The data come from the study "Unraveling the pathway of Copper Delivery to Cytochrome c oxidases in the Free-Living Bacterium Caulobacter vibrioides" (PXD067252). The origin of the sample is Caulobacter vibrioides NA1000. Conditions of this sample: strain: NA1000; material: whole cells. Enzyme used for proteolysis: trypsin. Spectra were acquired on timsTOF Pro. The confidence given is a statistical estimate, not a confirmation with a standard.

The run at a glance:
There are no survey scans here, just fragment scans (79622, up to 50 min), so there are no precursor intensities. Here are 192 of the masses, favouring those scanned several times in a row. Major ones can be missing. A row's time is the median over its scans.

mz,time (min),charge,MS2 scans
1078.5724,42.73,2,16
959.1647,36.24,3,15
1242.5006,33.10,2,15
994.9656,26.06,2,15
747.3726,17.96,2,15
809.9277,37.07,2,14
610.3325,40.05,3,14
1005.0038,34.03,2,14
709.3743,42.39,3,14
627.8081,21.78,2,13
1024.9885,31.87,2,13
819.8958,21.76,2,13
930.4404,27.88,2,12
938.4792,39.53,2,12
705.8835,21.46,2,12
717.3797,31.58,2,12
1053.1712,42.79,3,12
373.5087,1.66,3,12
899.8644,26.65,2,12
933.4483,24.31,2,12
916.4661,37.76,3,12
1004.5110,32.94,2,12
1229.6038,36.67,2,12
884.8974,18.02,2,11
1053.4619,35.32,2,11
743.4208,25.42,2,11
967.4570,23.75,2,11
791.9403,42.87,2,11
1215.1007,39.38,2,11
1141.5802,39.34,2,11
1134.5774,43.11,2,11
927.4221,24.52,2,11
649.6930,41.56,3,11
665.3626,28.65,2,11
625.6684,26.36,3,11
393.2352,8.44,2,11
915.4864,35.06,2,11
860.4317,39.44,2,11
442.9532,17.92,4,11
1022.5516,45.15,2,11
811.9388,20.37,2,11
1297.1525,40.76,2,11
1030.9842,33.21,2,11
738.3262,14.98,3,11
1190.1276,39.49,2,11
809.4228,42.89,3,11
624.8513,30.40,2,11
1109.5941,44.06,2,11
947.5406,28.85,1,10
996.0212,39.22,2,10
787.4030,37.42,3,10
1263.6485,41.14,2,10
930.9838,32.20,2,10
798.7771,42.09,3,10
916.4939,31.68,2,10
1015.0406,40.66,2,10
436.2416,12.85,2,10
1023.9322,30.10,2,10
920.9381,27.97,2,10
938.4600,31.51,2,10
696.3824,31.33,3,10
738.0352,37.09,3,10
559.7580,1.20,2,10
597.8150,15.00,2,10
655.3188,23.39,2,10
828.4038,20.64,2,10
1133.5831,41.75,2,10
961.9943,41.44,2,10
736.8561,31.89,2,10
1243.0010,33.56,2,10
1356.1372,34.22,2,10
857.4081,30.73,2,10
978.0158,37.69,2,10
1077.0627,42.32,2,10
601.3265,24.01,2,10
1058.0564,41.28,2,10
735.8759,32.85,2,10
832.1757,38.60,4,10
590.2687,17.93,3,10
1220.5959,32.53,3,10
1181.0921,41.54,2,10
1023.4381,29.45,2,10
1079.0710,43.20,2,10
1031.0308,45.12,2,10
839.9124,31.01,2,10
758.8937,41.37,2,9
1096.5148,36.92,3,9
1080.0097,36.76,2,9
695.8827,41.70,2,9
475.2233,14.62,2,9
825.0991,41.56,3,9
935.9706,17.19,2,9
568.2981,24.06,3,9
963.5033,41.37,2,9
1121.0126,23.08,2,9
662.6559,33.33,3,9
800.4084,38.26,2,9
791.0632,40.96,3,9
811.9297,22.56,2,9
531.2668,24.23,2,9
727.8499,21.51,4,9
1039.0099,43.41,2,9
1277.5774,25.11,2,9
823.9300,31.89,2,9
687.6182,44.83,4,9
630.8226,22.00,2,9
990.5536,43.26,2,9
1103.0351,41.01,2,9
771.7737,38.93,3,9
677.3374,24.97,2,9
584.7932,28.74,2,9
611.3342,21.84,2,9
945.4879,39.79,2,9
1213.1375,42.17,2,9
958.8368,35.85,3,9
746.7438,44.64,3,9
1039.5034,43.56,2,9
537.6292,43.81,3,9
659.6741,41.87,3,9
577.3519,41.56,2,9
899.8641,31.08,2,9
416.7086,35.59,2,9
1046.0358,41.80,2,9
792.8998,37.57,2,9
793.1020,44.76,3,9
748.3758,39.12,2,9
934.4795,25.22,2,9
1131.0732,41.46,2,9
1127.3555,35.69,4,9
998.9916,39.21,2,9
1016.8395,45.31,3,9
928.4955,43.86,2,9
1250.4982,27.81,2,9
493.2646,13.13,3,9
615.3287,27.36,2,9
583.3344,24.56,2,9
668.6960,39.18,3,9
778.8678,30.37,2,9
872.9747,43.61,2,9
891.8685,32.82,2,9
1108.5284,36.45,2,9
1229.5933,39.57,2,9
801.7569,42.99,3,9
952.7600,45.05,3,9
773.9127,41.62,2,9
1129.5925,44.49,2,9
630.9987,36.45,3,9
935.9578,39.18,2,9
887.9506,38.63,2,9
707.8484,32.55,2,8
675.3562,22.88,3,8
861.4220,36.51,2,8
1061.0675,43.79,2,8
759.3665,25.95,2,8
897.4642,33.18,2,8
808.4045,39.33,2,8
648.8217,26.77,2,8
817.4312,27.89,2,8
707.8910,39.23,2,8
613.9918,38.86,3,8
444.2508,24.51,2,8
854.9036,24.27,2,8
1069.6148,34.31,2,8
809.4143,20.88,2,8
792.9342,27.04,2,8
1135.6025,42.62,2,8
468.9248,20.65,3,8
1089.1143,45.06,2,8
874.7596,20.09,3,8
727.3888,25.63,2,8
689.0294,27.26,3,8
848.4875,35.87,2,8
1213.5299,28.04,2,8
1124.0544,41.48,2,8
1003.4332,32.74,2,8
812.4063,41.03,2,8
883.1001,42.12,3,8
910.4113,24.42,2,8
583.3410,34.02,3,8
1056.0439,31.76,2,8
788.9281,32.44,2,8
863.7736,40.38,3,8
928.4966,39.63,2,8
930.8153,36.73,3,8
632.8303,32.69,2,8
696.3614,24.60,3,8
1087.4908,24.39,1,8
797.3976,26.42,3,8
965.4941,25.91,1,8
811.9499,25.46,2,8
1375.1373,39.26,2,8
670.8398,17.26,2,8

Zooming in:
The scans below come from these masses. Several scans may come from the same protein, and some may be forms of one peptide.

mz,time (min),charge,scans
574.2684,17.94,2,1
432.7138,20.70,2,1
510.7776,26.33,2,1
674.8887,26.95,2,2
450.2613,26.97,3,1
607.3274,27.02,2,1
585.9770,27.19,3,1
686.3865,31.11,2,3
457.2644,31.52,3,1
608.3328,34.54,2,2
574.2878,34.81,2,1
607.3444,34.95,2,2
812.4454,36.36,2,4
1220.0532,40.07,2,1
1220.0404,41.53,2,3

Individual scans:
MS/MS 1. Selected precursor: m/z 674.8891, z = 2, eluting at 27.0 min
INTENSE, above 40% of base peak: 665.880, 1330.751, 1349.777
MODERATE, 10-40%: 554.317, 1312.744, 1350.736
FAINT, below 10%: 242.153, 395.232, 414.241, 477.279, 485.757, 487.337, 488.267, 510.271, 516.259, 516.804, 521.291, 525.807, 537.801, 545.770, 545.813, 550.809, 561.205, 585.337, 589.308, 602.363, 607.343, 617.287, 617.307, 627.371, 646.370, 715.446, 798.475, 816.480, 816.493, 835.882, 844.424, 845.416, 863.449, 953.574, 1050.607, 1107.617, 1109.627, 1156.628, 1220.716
First choice: QLGPHTLDALKR
Match confidence: firm, 99%
Protein: Aldo-keto reductase family protein (CCNA_02590, A0A0H3C9H2)
Ions assigned:
| m/z | ion |
|---|---|
| 665.880 | prec-H2O++ |
| 554.317 | y10++ |
| 816.493 | y7 |
| 487.337 | y4 |
| 1220.716 | y11 |
| 715.446 | y6 |
| 602.363 | y5 |
| 516.804 | y9-H2O++ |
| 1107.617 | y10 |
| 844.424 | b8-H2O |
| 477.279 | y8++ |
| 516.259 | b5-NH3 |
| 1050.607 | y9 |
| 845.416 | b8-NH3 |
| 525.807 | y9++ |
| 242.153 | b2 |
| 617.307 | b6-NH3 |
| 798.475 | y7-H2O |
| 585.337 | y5-NH3 |

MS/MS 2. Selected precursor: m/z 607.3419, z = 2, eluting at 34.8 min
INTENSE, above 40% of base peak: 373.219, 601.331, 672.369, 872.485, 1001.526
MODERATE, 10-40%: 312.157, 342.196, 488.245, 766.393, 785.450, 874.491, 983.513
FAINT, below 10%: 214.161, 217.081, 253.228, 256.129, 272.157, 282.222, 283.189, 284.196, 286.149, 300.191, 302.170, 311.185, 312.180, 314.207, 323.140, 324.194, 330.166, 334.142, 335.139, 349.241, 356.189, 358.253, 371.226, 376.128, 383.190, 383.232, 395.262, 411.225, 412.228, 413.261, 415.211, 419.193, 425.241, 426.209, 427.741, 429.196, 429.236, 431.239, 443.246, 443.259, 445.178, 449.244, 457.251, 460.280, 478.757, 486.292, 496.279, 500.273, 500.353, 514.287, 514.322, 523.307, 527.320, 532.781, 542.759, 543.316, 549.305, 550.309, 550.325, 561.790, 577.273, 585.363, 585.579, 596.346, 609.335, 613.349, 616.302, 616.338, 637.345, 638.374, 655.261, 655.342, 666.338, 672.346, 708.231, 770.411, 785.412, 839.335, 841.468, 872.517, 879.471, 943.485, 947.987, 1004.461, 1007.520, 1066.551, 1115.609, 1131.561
First choice: VIESLALDPTR
Match confidence: firm, 99%
Protein: Uncharacterized protein CC_0952 (CC_0952, Q45979)
Ions assigned:
| m/z | ion |
|---|---|
| 672.369 | y6 |
| 1001.526 | y9 |
| 373.219 | y3 |
| 872.485 | y8 |
| 601.331 | y5 |
| 488.245 | y4 |
| 785.450 | y7 |
| 312.157 | internal IES-H2O |
| 983.513 | y9-H2O |
| 411.225 | b4-H2O |
| 429.236 | b4 |
| 613.349 | b6 |
| 356.189 | y3-NH3 |
| 841.468 | b8 |
| 324.194 | b3-H2O |
| 330.166 | internal IES |
| 585.363 | a6 |
| 217.081 | internal ES |
| 427.741 | y8-H2O++ |
| 655.342 | y6-NH3 |
| 314.207 | a3 |

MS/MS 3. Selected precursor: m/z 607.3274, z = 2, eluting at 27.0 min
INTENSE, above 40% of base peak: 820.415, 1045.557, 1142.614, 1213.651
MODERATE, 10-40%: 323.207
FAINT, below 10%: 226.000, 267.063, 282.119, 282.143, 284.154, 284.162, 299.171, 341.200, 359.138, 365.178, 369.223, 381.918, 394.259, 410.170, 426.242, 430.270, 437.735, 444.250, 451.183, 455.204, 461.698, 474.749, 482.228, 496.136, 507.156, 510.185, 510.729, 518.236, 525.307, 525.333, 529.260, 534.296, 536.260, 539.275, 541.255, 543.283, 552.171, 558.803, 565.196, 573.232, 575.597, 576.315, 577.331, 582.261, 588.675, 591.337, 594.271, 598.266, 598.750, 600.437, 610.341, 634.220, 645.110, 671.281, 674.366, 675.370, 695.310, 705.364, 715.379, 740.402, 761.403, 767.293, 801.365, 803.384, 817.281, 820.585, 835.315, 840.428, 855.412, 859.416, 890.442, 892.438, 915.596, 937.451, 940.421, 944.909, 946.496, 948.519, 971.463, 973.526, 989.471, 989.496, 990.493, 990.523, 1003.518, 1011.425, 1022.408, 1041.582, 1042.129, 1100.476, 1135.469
First choice: APPKPSFWQR
Match confidence: good, 85%
Protein: Aldo-keto reductase family protein (CCNA_02590, A0A0H3C9H2)
Ions assigned:
| m/z | ion |
|---|---|
| 1213.651 | prec |
| 1142.614 | y9 |
| 1045.557 | y8 |
| 820.415 | y6 |
| 323.207 | internal PPK |
| 948.519 | y7 |
| 474.749 | y7++ |
| 803.384 | y6-NH3 |

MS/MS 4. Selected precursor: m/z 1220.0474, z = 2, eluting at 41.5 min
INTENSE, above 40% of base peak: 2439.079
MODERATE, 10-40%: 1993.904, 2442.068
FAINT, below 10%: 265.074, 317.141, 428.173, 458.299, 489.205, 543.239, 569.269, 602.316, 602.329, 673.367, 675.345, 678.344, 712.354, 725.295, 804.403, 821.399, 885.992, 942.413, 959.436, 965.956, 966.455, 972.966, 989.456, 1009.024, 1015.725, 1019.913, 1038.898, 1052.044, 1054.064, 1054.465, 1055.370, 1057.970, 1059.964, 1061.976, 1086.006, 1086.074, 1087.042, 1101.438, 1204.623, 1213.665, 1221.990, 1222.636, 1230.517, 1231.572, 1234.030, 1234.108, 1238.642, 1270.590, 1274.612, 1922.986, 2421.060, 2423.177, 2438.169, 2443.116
First choice: SQTEPPEDLM(+15.99)QYEAMAQDALR
Match confidence: good, 90%
Protein: Adapter for ClpXP proteolysis of tmRNA-tagged proteins SspB (sspB, A0A0H3C8F2)
Ions assigned:
| m/z | ion |
|---|---|
| 2439.079 | prec |
| 1993.904 | y17 |
| 602.329 | y5 |
| 428.173 | b4-H2O |
| 673.367 | y6 |
| 543.239 | b5 |
| 317.141 | b3 |
| 804.403 | y7 |
| 1061.976 | y18++ |

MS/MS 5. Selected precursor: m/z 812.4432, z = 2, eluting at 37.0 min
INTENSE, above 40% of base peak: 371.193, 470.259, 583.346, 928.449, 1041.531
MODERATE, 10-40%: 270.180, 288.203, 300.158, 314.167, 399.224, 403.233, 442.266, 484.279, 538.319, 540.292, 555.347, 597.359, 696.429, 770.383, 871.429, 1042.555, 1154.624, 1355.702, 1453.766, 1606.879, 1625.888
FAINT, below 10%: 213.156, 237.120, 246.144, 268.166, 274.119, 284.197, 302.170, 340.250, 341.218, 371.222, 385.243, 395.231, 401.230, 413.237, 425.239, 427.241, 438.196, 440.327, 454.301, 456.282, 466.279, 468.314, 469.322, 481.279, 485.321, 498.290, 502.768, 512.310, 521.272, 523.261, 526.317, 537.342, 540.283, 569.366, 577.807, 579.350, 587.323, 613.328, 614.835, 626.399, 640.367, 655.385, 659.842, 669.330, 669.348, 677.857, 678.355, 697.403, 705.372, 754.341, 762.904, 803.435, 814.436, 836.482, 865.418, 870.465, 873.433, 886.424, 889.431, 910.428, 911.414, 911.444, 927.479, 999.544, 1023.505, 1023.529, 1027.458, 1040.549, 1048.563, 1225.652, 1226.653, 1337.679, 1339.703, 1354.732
First choice: unknown
Several fragments fit a peptide of similar m/z: VAVEAILGTTEHNIR, 2+, precursor 811.95. Ions: b3 270.180, y2 288.203, b4 399.224, b5 470.259, b6 583.346, b7 696.429, y9 1040.549

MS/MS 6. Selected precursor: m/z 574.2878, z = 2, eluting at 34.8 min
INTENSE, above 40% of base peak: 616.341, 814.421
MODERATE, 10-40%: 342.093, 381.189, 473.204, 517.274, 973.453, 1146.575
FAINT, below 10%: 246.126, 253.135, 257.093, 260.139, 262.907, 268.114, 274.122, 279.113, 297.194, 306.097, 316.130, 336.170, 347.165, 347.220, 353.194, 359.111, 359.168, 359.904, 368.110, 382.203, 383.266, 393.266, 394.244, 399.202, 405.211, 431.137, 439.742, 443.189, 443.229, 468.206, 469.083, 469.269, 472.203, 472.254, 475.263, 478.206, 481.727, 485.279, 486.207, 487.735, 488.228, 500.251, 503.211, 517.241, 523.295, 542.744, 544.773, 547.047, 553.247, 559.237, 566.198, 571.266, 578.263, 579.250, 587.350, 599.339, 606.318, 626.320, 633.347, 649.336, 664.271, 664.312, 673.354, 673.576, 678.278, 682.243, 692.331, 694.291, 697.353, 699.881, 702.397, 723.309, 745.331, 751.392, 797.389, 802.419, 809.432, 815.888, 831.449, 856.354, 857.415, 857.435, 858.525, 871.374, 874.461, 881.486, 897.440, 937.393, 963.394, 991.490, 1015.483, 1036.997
First choice: unknown

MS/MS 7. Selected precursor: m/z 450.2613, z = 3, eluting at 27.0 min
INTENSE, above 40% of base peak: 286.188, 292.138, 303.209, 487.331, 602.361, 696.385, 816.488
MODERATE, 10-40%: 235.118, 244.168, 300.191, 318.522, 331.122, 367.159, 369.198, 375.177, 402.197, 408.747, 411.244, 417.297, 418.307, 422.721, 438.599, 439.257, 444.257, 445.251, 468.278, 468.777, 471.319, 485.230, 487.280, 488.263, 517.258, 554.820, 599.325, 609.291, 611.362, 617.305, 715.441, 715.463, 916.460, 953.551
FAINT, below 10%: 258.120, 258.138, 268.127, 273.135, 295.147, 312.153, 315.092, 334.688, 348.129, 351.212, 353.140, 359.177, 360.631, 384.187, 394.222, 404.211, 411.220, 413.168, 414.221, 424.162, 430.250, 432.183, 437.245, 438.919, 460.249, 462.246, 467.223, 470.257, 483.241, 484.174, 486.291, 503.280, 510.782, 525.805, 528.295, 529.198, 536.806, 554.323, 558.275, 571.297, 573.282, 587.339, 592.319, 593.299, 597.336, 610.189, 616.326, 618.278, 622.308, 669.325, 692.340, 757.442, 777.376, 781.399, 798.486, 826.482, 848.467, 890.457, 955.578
Same neutral mass as scan 1, in a different charge state and at about the same time. Recurring here: scan 1's y4, y5, y6, y7, y9++ and y10++.
First choice: QLGPHTLDALKR
Match confidence: firm, 99%
Protein: Aldo-keto reductase family protein (CCNA_02590, A0A0H3C9H2)
Ions assigned:
| m/z | ion |
|---|---|
| 816.488 | y7 |
| 602.361 | y5 |
| 292.138 | internal GPH |
| 303.209 | y2 |
| 286.188 | y2-NH3 |
| 487.331 | y4 |
| 715.441 | y6 |
| 953.551 | y8 |
| 916.460 | b9-NH3 |
| 617.305 | b6-NH3 |
| 468.278 | y8-H2O++ |
| 444.257 | prec-H2O+++ |
| 422.721 | b8-H2O++ |
| 244.168 | y4++ |
| 408.747 | y7++ |
| 258.138 | b5-H2O++ |
| 525.805 | y9++ |
| 554.323 | y10++ |
| 798.486 | y7-H2O |
| 467.223 | internal HTLD |
| 616.326 | b6-H2O |

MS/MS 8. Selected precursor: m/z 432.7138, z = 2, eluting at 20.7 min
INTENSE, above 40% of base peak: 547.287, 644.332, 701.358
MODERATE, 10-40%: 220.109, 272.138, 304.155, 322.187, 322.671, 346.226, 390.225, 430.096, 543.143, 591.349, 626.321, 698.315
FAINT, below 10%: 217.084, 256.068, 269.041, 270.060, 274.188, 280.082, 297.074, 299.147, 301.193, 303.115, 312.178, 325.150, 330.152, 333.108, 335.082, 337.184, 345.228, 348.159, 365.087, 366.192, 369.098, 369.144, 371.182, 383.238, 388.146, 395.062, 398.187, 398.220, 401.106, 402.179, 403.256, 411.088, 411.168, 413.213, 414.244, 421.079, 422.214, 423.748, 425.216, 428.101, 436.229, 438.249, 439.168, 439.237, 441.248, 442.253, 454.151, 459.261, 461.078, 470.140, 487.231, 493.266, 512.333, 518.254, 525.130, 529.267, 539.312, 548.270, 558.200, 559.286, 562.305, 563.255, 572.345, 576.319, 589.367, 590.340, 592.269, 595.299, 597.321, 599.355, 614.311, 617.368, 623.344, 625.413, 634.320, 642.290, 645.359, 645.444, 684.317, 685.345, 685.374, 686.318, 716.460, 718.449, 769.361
First choice: YGPDSIGR
Match confidence: good, 95%
Protein: Uncharacterized protein CC_0952 (CC_0952, Q45979)
Ions assigned:
| m/z | ion |
|---|---|
| 701.358 | y7 |
| 644.332 | y6 |
| 547.287 | y5 |
| 322.671 | y6++ |
| 626.321 | y6-H2O |
| 414.244 | y4-H2O |
| 529.267 | y5-H2O |
| 345.228 | y3 |

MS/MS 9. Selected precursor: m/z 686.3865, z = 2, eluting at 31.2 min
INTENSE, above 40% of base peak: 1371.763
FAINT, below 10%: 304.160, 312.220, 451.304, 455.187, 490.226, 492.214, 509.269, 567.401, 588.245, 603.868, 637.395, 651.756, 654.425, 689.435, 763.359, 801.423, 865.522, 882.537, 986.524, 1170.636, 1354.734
First choice: RLVVVSLDGEER
Match confidence: good, 90%
Protein: Uncharacterized protein CC_0952 (CC_0952, Q45979)
Ions assigned:
| m/z | ion |
|---|---|
| 1371.763 | prec |
| 490.226 | y4 |
| 882.537 | b8 |
| 567.401 | b5 |
| 654.425 | b6 |
| 865.522 | b8-NH3 |
| 304.160 | y2 |
| 637.395 | b6-NH3 |
| 451.304 | b4-NH3 |

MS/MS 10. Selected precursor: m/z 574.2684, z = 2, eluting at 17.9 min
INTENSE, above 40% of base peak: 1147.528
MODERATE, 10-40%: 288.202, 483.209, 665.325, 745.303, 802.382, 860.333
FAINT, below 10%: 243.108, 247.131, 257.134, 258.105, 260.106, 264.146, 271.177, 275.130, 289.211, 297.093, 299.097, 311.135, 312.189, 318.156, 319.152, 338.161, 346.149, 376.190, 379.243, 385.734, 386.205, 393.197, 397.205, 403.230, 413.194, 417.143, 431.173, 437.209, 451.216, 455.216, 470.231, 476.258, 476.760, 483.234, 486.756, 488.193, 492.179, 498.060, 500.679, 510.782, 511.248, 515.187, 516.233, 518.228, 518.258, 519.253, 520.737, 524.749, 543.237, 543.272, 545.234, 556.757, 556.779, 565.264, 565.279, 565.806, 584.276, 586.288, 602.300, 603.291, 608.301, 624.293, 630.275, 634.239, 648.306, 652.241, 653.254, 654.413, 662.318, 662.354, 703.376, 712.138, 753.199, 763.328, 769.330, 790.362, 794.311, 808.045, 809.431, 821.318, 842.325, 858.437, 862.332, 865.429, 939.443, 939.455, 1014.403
First choice: unidentified

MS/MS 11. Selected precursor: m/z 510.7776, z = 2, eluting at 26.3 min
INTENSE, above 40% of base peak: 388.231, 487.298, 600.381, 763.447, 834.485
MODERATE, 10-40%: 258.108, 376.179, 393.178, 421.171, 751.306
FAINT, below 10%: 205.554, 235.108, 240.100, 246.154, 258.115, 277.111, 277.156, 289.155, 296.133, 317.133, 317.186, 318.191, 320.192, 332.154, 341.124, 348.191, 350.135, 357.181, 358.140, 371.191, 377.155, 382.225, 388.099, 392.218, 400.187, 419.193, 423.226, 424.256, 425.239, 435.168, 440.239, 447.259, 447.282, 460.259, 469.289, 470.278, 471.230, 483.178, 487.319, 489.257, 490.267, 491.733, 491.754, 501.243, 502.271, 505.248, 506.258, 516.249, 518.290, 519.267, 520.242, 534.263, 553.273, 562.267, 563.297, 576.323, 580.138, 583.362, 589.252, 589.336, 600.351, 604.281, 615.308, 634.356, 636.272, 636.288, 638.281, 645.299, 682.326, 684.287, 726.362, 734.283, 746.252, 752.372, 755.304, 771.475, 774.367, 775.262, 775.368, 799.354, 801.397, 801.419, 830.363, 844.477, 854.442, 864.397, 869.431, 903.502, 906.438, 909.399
First choice: GEAYIVAAAR
Match confidence: firm, 99%
Protein: 3-ketoacyl-CoA thiolase (CCNA_00820, A0A0H3C6D4)
Ions assigned:
| m/z | ion |
|---|---|
| 487.298 | y5 |
| 600.381 | y6 |
| 763.447 | y7 |
| 388.231 | y4 |
| 834.485 | y8 |
| 258.108 | b3 |
| 393.178 | a4 |
| 421.171 | b4 |
| 506.258 | a5 |
| 470.278 | y5-NH3 |
| 246.154 | y2 |
| 348.191 | internal AYI |
| 382.225 | y7++ |
| 447.259 | internal AYIV |
| 516.249 | b5-H2O |
| 235.108 | internal AY |
| 502.271 | prec-NH3++ |
| 583.362 | y6-NH3 |
| 277.156 | internal YI |
| 534.263 | b5 |
| 615.308 | b6-H2O |
| 240.100 | b3-H2O |

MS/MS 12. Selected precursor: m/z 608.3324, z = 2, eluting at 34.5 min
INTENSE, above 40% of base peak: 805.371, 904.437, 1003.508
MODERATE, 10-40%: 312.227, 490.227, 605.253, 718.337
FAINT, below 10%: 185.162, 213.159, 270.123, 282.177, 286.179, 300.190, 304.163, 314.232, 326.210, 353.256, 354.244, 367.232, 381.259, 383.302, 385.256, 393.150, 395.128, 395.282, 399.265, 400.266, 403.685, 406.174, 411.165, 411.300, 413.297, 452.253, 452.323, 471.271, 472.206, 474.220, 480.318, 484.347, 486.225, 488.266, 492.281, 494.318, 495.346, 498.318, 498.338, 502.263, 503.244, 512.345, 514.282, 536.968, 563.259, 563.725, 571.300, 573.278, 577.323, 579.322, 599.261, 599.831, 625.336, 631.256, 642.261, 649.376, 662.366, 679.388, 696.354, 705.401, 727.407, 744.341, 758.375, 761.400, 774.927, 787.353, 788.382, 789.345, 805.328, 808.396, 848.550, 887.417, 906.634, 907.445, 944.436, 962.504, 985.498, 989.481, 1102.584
Compared with scan 9, this peptide measures about 156.11 Da lighter. Recurring here: that scan's y2 and y4. Shifted by that mass: scan 9's b5 to 411.300 (b4 here).
First choice: LVVVSLDGEER
Match confidence: firm, 99%
Protein: Uncharacterized protein CC_0952 (CC_0952, Q45979)
Ions assigned:
| m/z | ion |
|---|---|
| 805.371 | y7 |
| 1003.508 | y9 |
| 904.437 | y8 |
| 605.253 | y5 |
| 490.227 | y4 |
| 718.337 | y6 |
| 312.227 | b3 |
| 1102.584 | y10 |
| 213.159 | b2 |
| 985.498 | y9-H2O |
| 383.302 | a4 |
| 887.417 | y8-NH3 |
| 787.353 | y7-H2O |
| 502.263 | y9++ |
| 480.318 | b5-H2O |
| 411.300 | b4 |
| 304.163 | y2 |
| 498.338 | b5 |
| 300.190 | internal VSL |
| 286.179 | internal VVS |
| 185.162 | a2 |

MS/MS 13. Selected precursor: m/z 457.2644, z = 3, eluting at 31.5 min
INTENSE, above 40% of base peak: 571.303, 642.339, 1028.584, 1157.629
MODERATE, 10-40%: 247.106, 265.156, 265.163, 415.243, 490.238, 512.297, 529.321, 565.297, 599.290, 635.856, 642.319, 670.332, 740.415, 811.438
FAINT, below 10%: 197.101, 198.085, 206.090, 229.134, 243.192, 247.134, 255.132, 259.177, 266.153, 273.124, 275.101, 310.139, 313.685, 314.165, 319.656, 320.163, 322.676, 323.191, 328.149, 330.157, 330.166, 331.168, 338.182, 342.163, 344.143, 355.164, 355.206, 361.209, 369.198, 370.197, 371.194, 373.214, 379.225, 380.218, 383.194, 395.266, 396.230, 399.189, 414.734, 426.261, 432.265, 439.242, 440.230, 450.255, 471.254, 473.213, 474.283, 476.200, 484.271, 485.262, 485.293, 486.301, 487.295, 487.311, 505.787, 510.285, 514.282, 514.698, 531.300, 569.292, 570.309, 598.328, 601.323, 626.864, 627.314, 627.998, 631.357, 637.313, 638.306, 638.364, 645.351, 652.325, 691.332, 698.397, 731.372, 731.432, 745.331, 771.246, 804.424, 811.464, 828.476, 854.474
Against scan 2, this peptide measures about 156.10 Da heavier. Moved by the same mass: that scan's y3 to 529.321 (y4 here), y6 to 828.476 (y7 here), y8 to 1028.584 (y9 here), y9 to 1157.629 (y10 here).
First choice: VIESLALDPTRR
Match confidence: firm, 99%
Protein: Uncharacterized protein CC_0952 (CC_0952, Q45979)
Ions assigned:
| m/z | ion |
|---|---|
| 1157.629 | y10 |
| 1028.584 | y9 |
| 529.321 | y4 |
| 635.856 | y11++ |
| 265.163 | y4++ |
| 512.297 | y4-NH3 |
| 415.243 | y3-NH3 |
| 740.415 | y6-NH3 |
| 811.438 | y7-NH3 |
| 828.476 | y7 |
| 570.309 | y10-H2O++ |
| 627.314 | y5-NH3 |
| 598.328 | b11++ |
| 314.165 | y5-NH3++ |
| 432.265 | y3 |
| 414.734 | y7++ |
| 505.787 | y9-H2O++ |
| 626.864 | y11-H2O++ |
| 379.225 | y6++ |
| 330.166 | internal IES |
| 322.676 | y5++ |
| 355.206 | internal PTR |

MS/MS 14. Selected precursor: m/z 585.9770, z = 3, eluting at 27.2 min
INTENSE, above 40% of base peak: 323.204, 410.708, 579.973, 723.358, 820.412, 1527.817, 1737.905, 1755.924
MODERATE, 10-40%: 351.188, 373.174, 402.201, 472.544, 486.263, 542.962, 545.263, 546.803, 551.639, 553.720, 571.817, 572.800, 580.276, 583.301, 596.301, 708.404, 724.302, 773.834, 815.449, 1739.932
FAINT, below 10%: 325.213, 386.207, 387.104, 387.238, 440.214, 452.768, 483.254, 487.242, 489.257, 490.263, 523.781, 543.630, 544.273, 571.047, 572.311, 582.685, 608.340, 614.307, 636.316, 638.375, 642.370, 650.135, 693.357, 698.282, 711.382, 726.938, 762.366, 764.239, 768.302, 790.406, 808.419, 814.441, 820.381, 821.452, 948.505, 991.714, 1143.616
First choice: EVADKAPPKPSFWQR
Match confidence: firm, 99%
Protein: Aldo-keto reductase family protein (CCNA_02590, A0A0H3C9H2)
Ions assigned:
| m/z | ion |
|---|---|
| 1755.924 | prec |
| 1527.817 | y13 |
| 820.412 | y6 |
| 723.358 | y5 |
| 410.708 | y6++ |
| 579.973 | prec-H2O+++ |
| 486.263 | y12+++ |
| 596.301 | b6-H2O |
| 402.201 | y6-NH3++ |
| 542.962 | y14+++ |
| 693.357 | b7-H2O |
| 948.505 | y7 |
| 614.307 | b6 |
| 489.257 | y3 |
| 808.419 | b8 |
| 790.406 | b8-H2O |

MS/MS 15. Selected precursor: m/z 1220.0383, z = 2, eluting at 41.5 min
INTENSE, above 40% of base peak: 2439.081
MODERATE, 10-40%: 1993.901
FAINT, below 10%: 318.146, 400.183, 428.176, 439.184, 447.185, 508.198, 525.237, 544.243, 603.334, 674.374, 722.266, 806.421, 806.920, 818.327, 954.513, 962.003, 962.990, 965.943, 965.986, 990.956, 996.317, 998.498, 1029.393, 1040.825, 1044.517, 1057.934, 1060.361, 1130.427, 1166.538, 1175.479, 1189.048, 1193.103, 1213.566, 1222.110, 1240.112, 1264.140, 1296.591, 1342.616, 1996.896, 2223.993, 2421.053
First choice: SQTEPPEDLM(+15.99)QYEAMAQDALR
Match confidence: speculative, 35%
Runners-up: SQTEPPEDLMQYEAM(+15.99)AQDALR, speculative, 20%
Localization is not certain.
Protein: Adapter for ClpXP proteolysis of tmRNA-tagged proteins SspB (sspB, A0A0H3C8F2), if the peptide is right
Ions assigned for the first candidate:
| m/z | ion |
|---|---|
| 2439.081 | prec |
| 1993.901 | y17 |
| 2223.993 | y19 |
| 525.237 | b5-H2O |
| 428.176 | b4-H2O |

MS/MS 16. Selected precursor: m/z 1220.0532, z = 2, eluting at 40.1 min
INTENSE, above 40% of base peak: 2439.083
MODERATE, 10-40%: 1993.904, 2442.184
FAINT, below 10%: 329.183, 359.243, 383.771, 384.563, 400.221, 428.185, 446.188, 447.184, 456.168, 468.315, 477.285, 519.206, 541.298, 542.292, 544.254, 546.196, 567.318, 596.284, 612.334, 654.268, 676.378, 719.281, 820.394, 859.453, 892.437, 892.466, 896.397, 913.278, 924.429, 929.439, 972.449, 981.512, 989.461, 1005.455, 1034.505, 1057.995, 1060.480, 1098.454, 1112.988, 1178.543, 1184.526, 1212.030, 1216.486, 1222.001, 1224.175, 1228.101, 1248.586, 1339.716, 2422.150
First choice: SQTEPPEDLMQYEAM(+15.99)AQDALR
Match confidence: tentative, 55%
Runners-up: SQTEPPEDLM(+15.99)QYEAMAQDALR, speculative, 5%
Localization is not certain.
Protein: Adapter for ClpXP proteolysis of tmRNA-tagged proteins SspB (sspB, A0A0H3C8F2), if the peptide is right
Ions assigned for the first candidate:
| m/z | ion |
|---|---|
| 2439.083 | prec |
| 1993.904 | y17 |
| 428.185 | b4-H2O |
| 359.243 | y3 |
| 446.188 | b4 |
| 820.394 | y7 |

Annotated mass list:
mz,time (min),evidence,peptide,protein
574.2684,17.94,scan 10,not assigned,-
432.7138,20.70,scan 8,YGPDSIGR,CC_0952
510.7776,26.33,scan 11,GEAYIVAAAR,3-ketoacyl-CoA thiolase (A0A0H3C6D4)
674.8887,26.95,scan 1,QLGPHTLDALKR,Aldo-keto reductase family protein (A0A0H3C9H2)
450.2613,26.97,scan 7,QLGPHTLDALKR,Aldo-keto reductase family protein (A0A0H3C9H2)
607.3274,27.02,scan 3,APPKPSFWQR,Aldo-keto reductase family protein (A0A0H3C9H2)
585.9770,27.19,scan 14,EVADKAPPKPSFWQR,Aldo-keto reductase family protein (A0A0H3C9H2)
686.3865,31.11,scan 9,RLVVVSLDGEER,CC_0952
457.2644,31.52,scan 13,VIESLALDPTRR,CC_0952
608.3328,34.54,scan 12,LVVVSLDGEER,CC_0952
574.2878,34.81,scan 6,not assigned,-
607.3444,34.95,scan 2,VIESLALDPTR,CC_0952
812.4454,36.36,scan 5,not assigned,-
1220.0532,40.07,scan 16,SQTEPPEDLMQYEAM(+15.99)AQDALR (uncertain),"sspB, if the peptide is right"
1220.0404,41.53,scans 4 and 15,SQTEPPEDLM(+15.99)QYEAMAQDALR,sspB

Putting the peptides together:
- Scans 1, 3, 7 and 14: 3 peptides of Aldo-keto reductase family protein (CCNA_02590, A0A0H3C9H2). These scans cover residues 83-94 and 197-211 of its 296 residues.
- Scans 2, 8, 9, 12 and 13: 5 peptides of Uncharacterized protein CC_0952 (CC_0952, Q45979). These scans cover residues 30-37 and 49-71 of its 106 residues.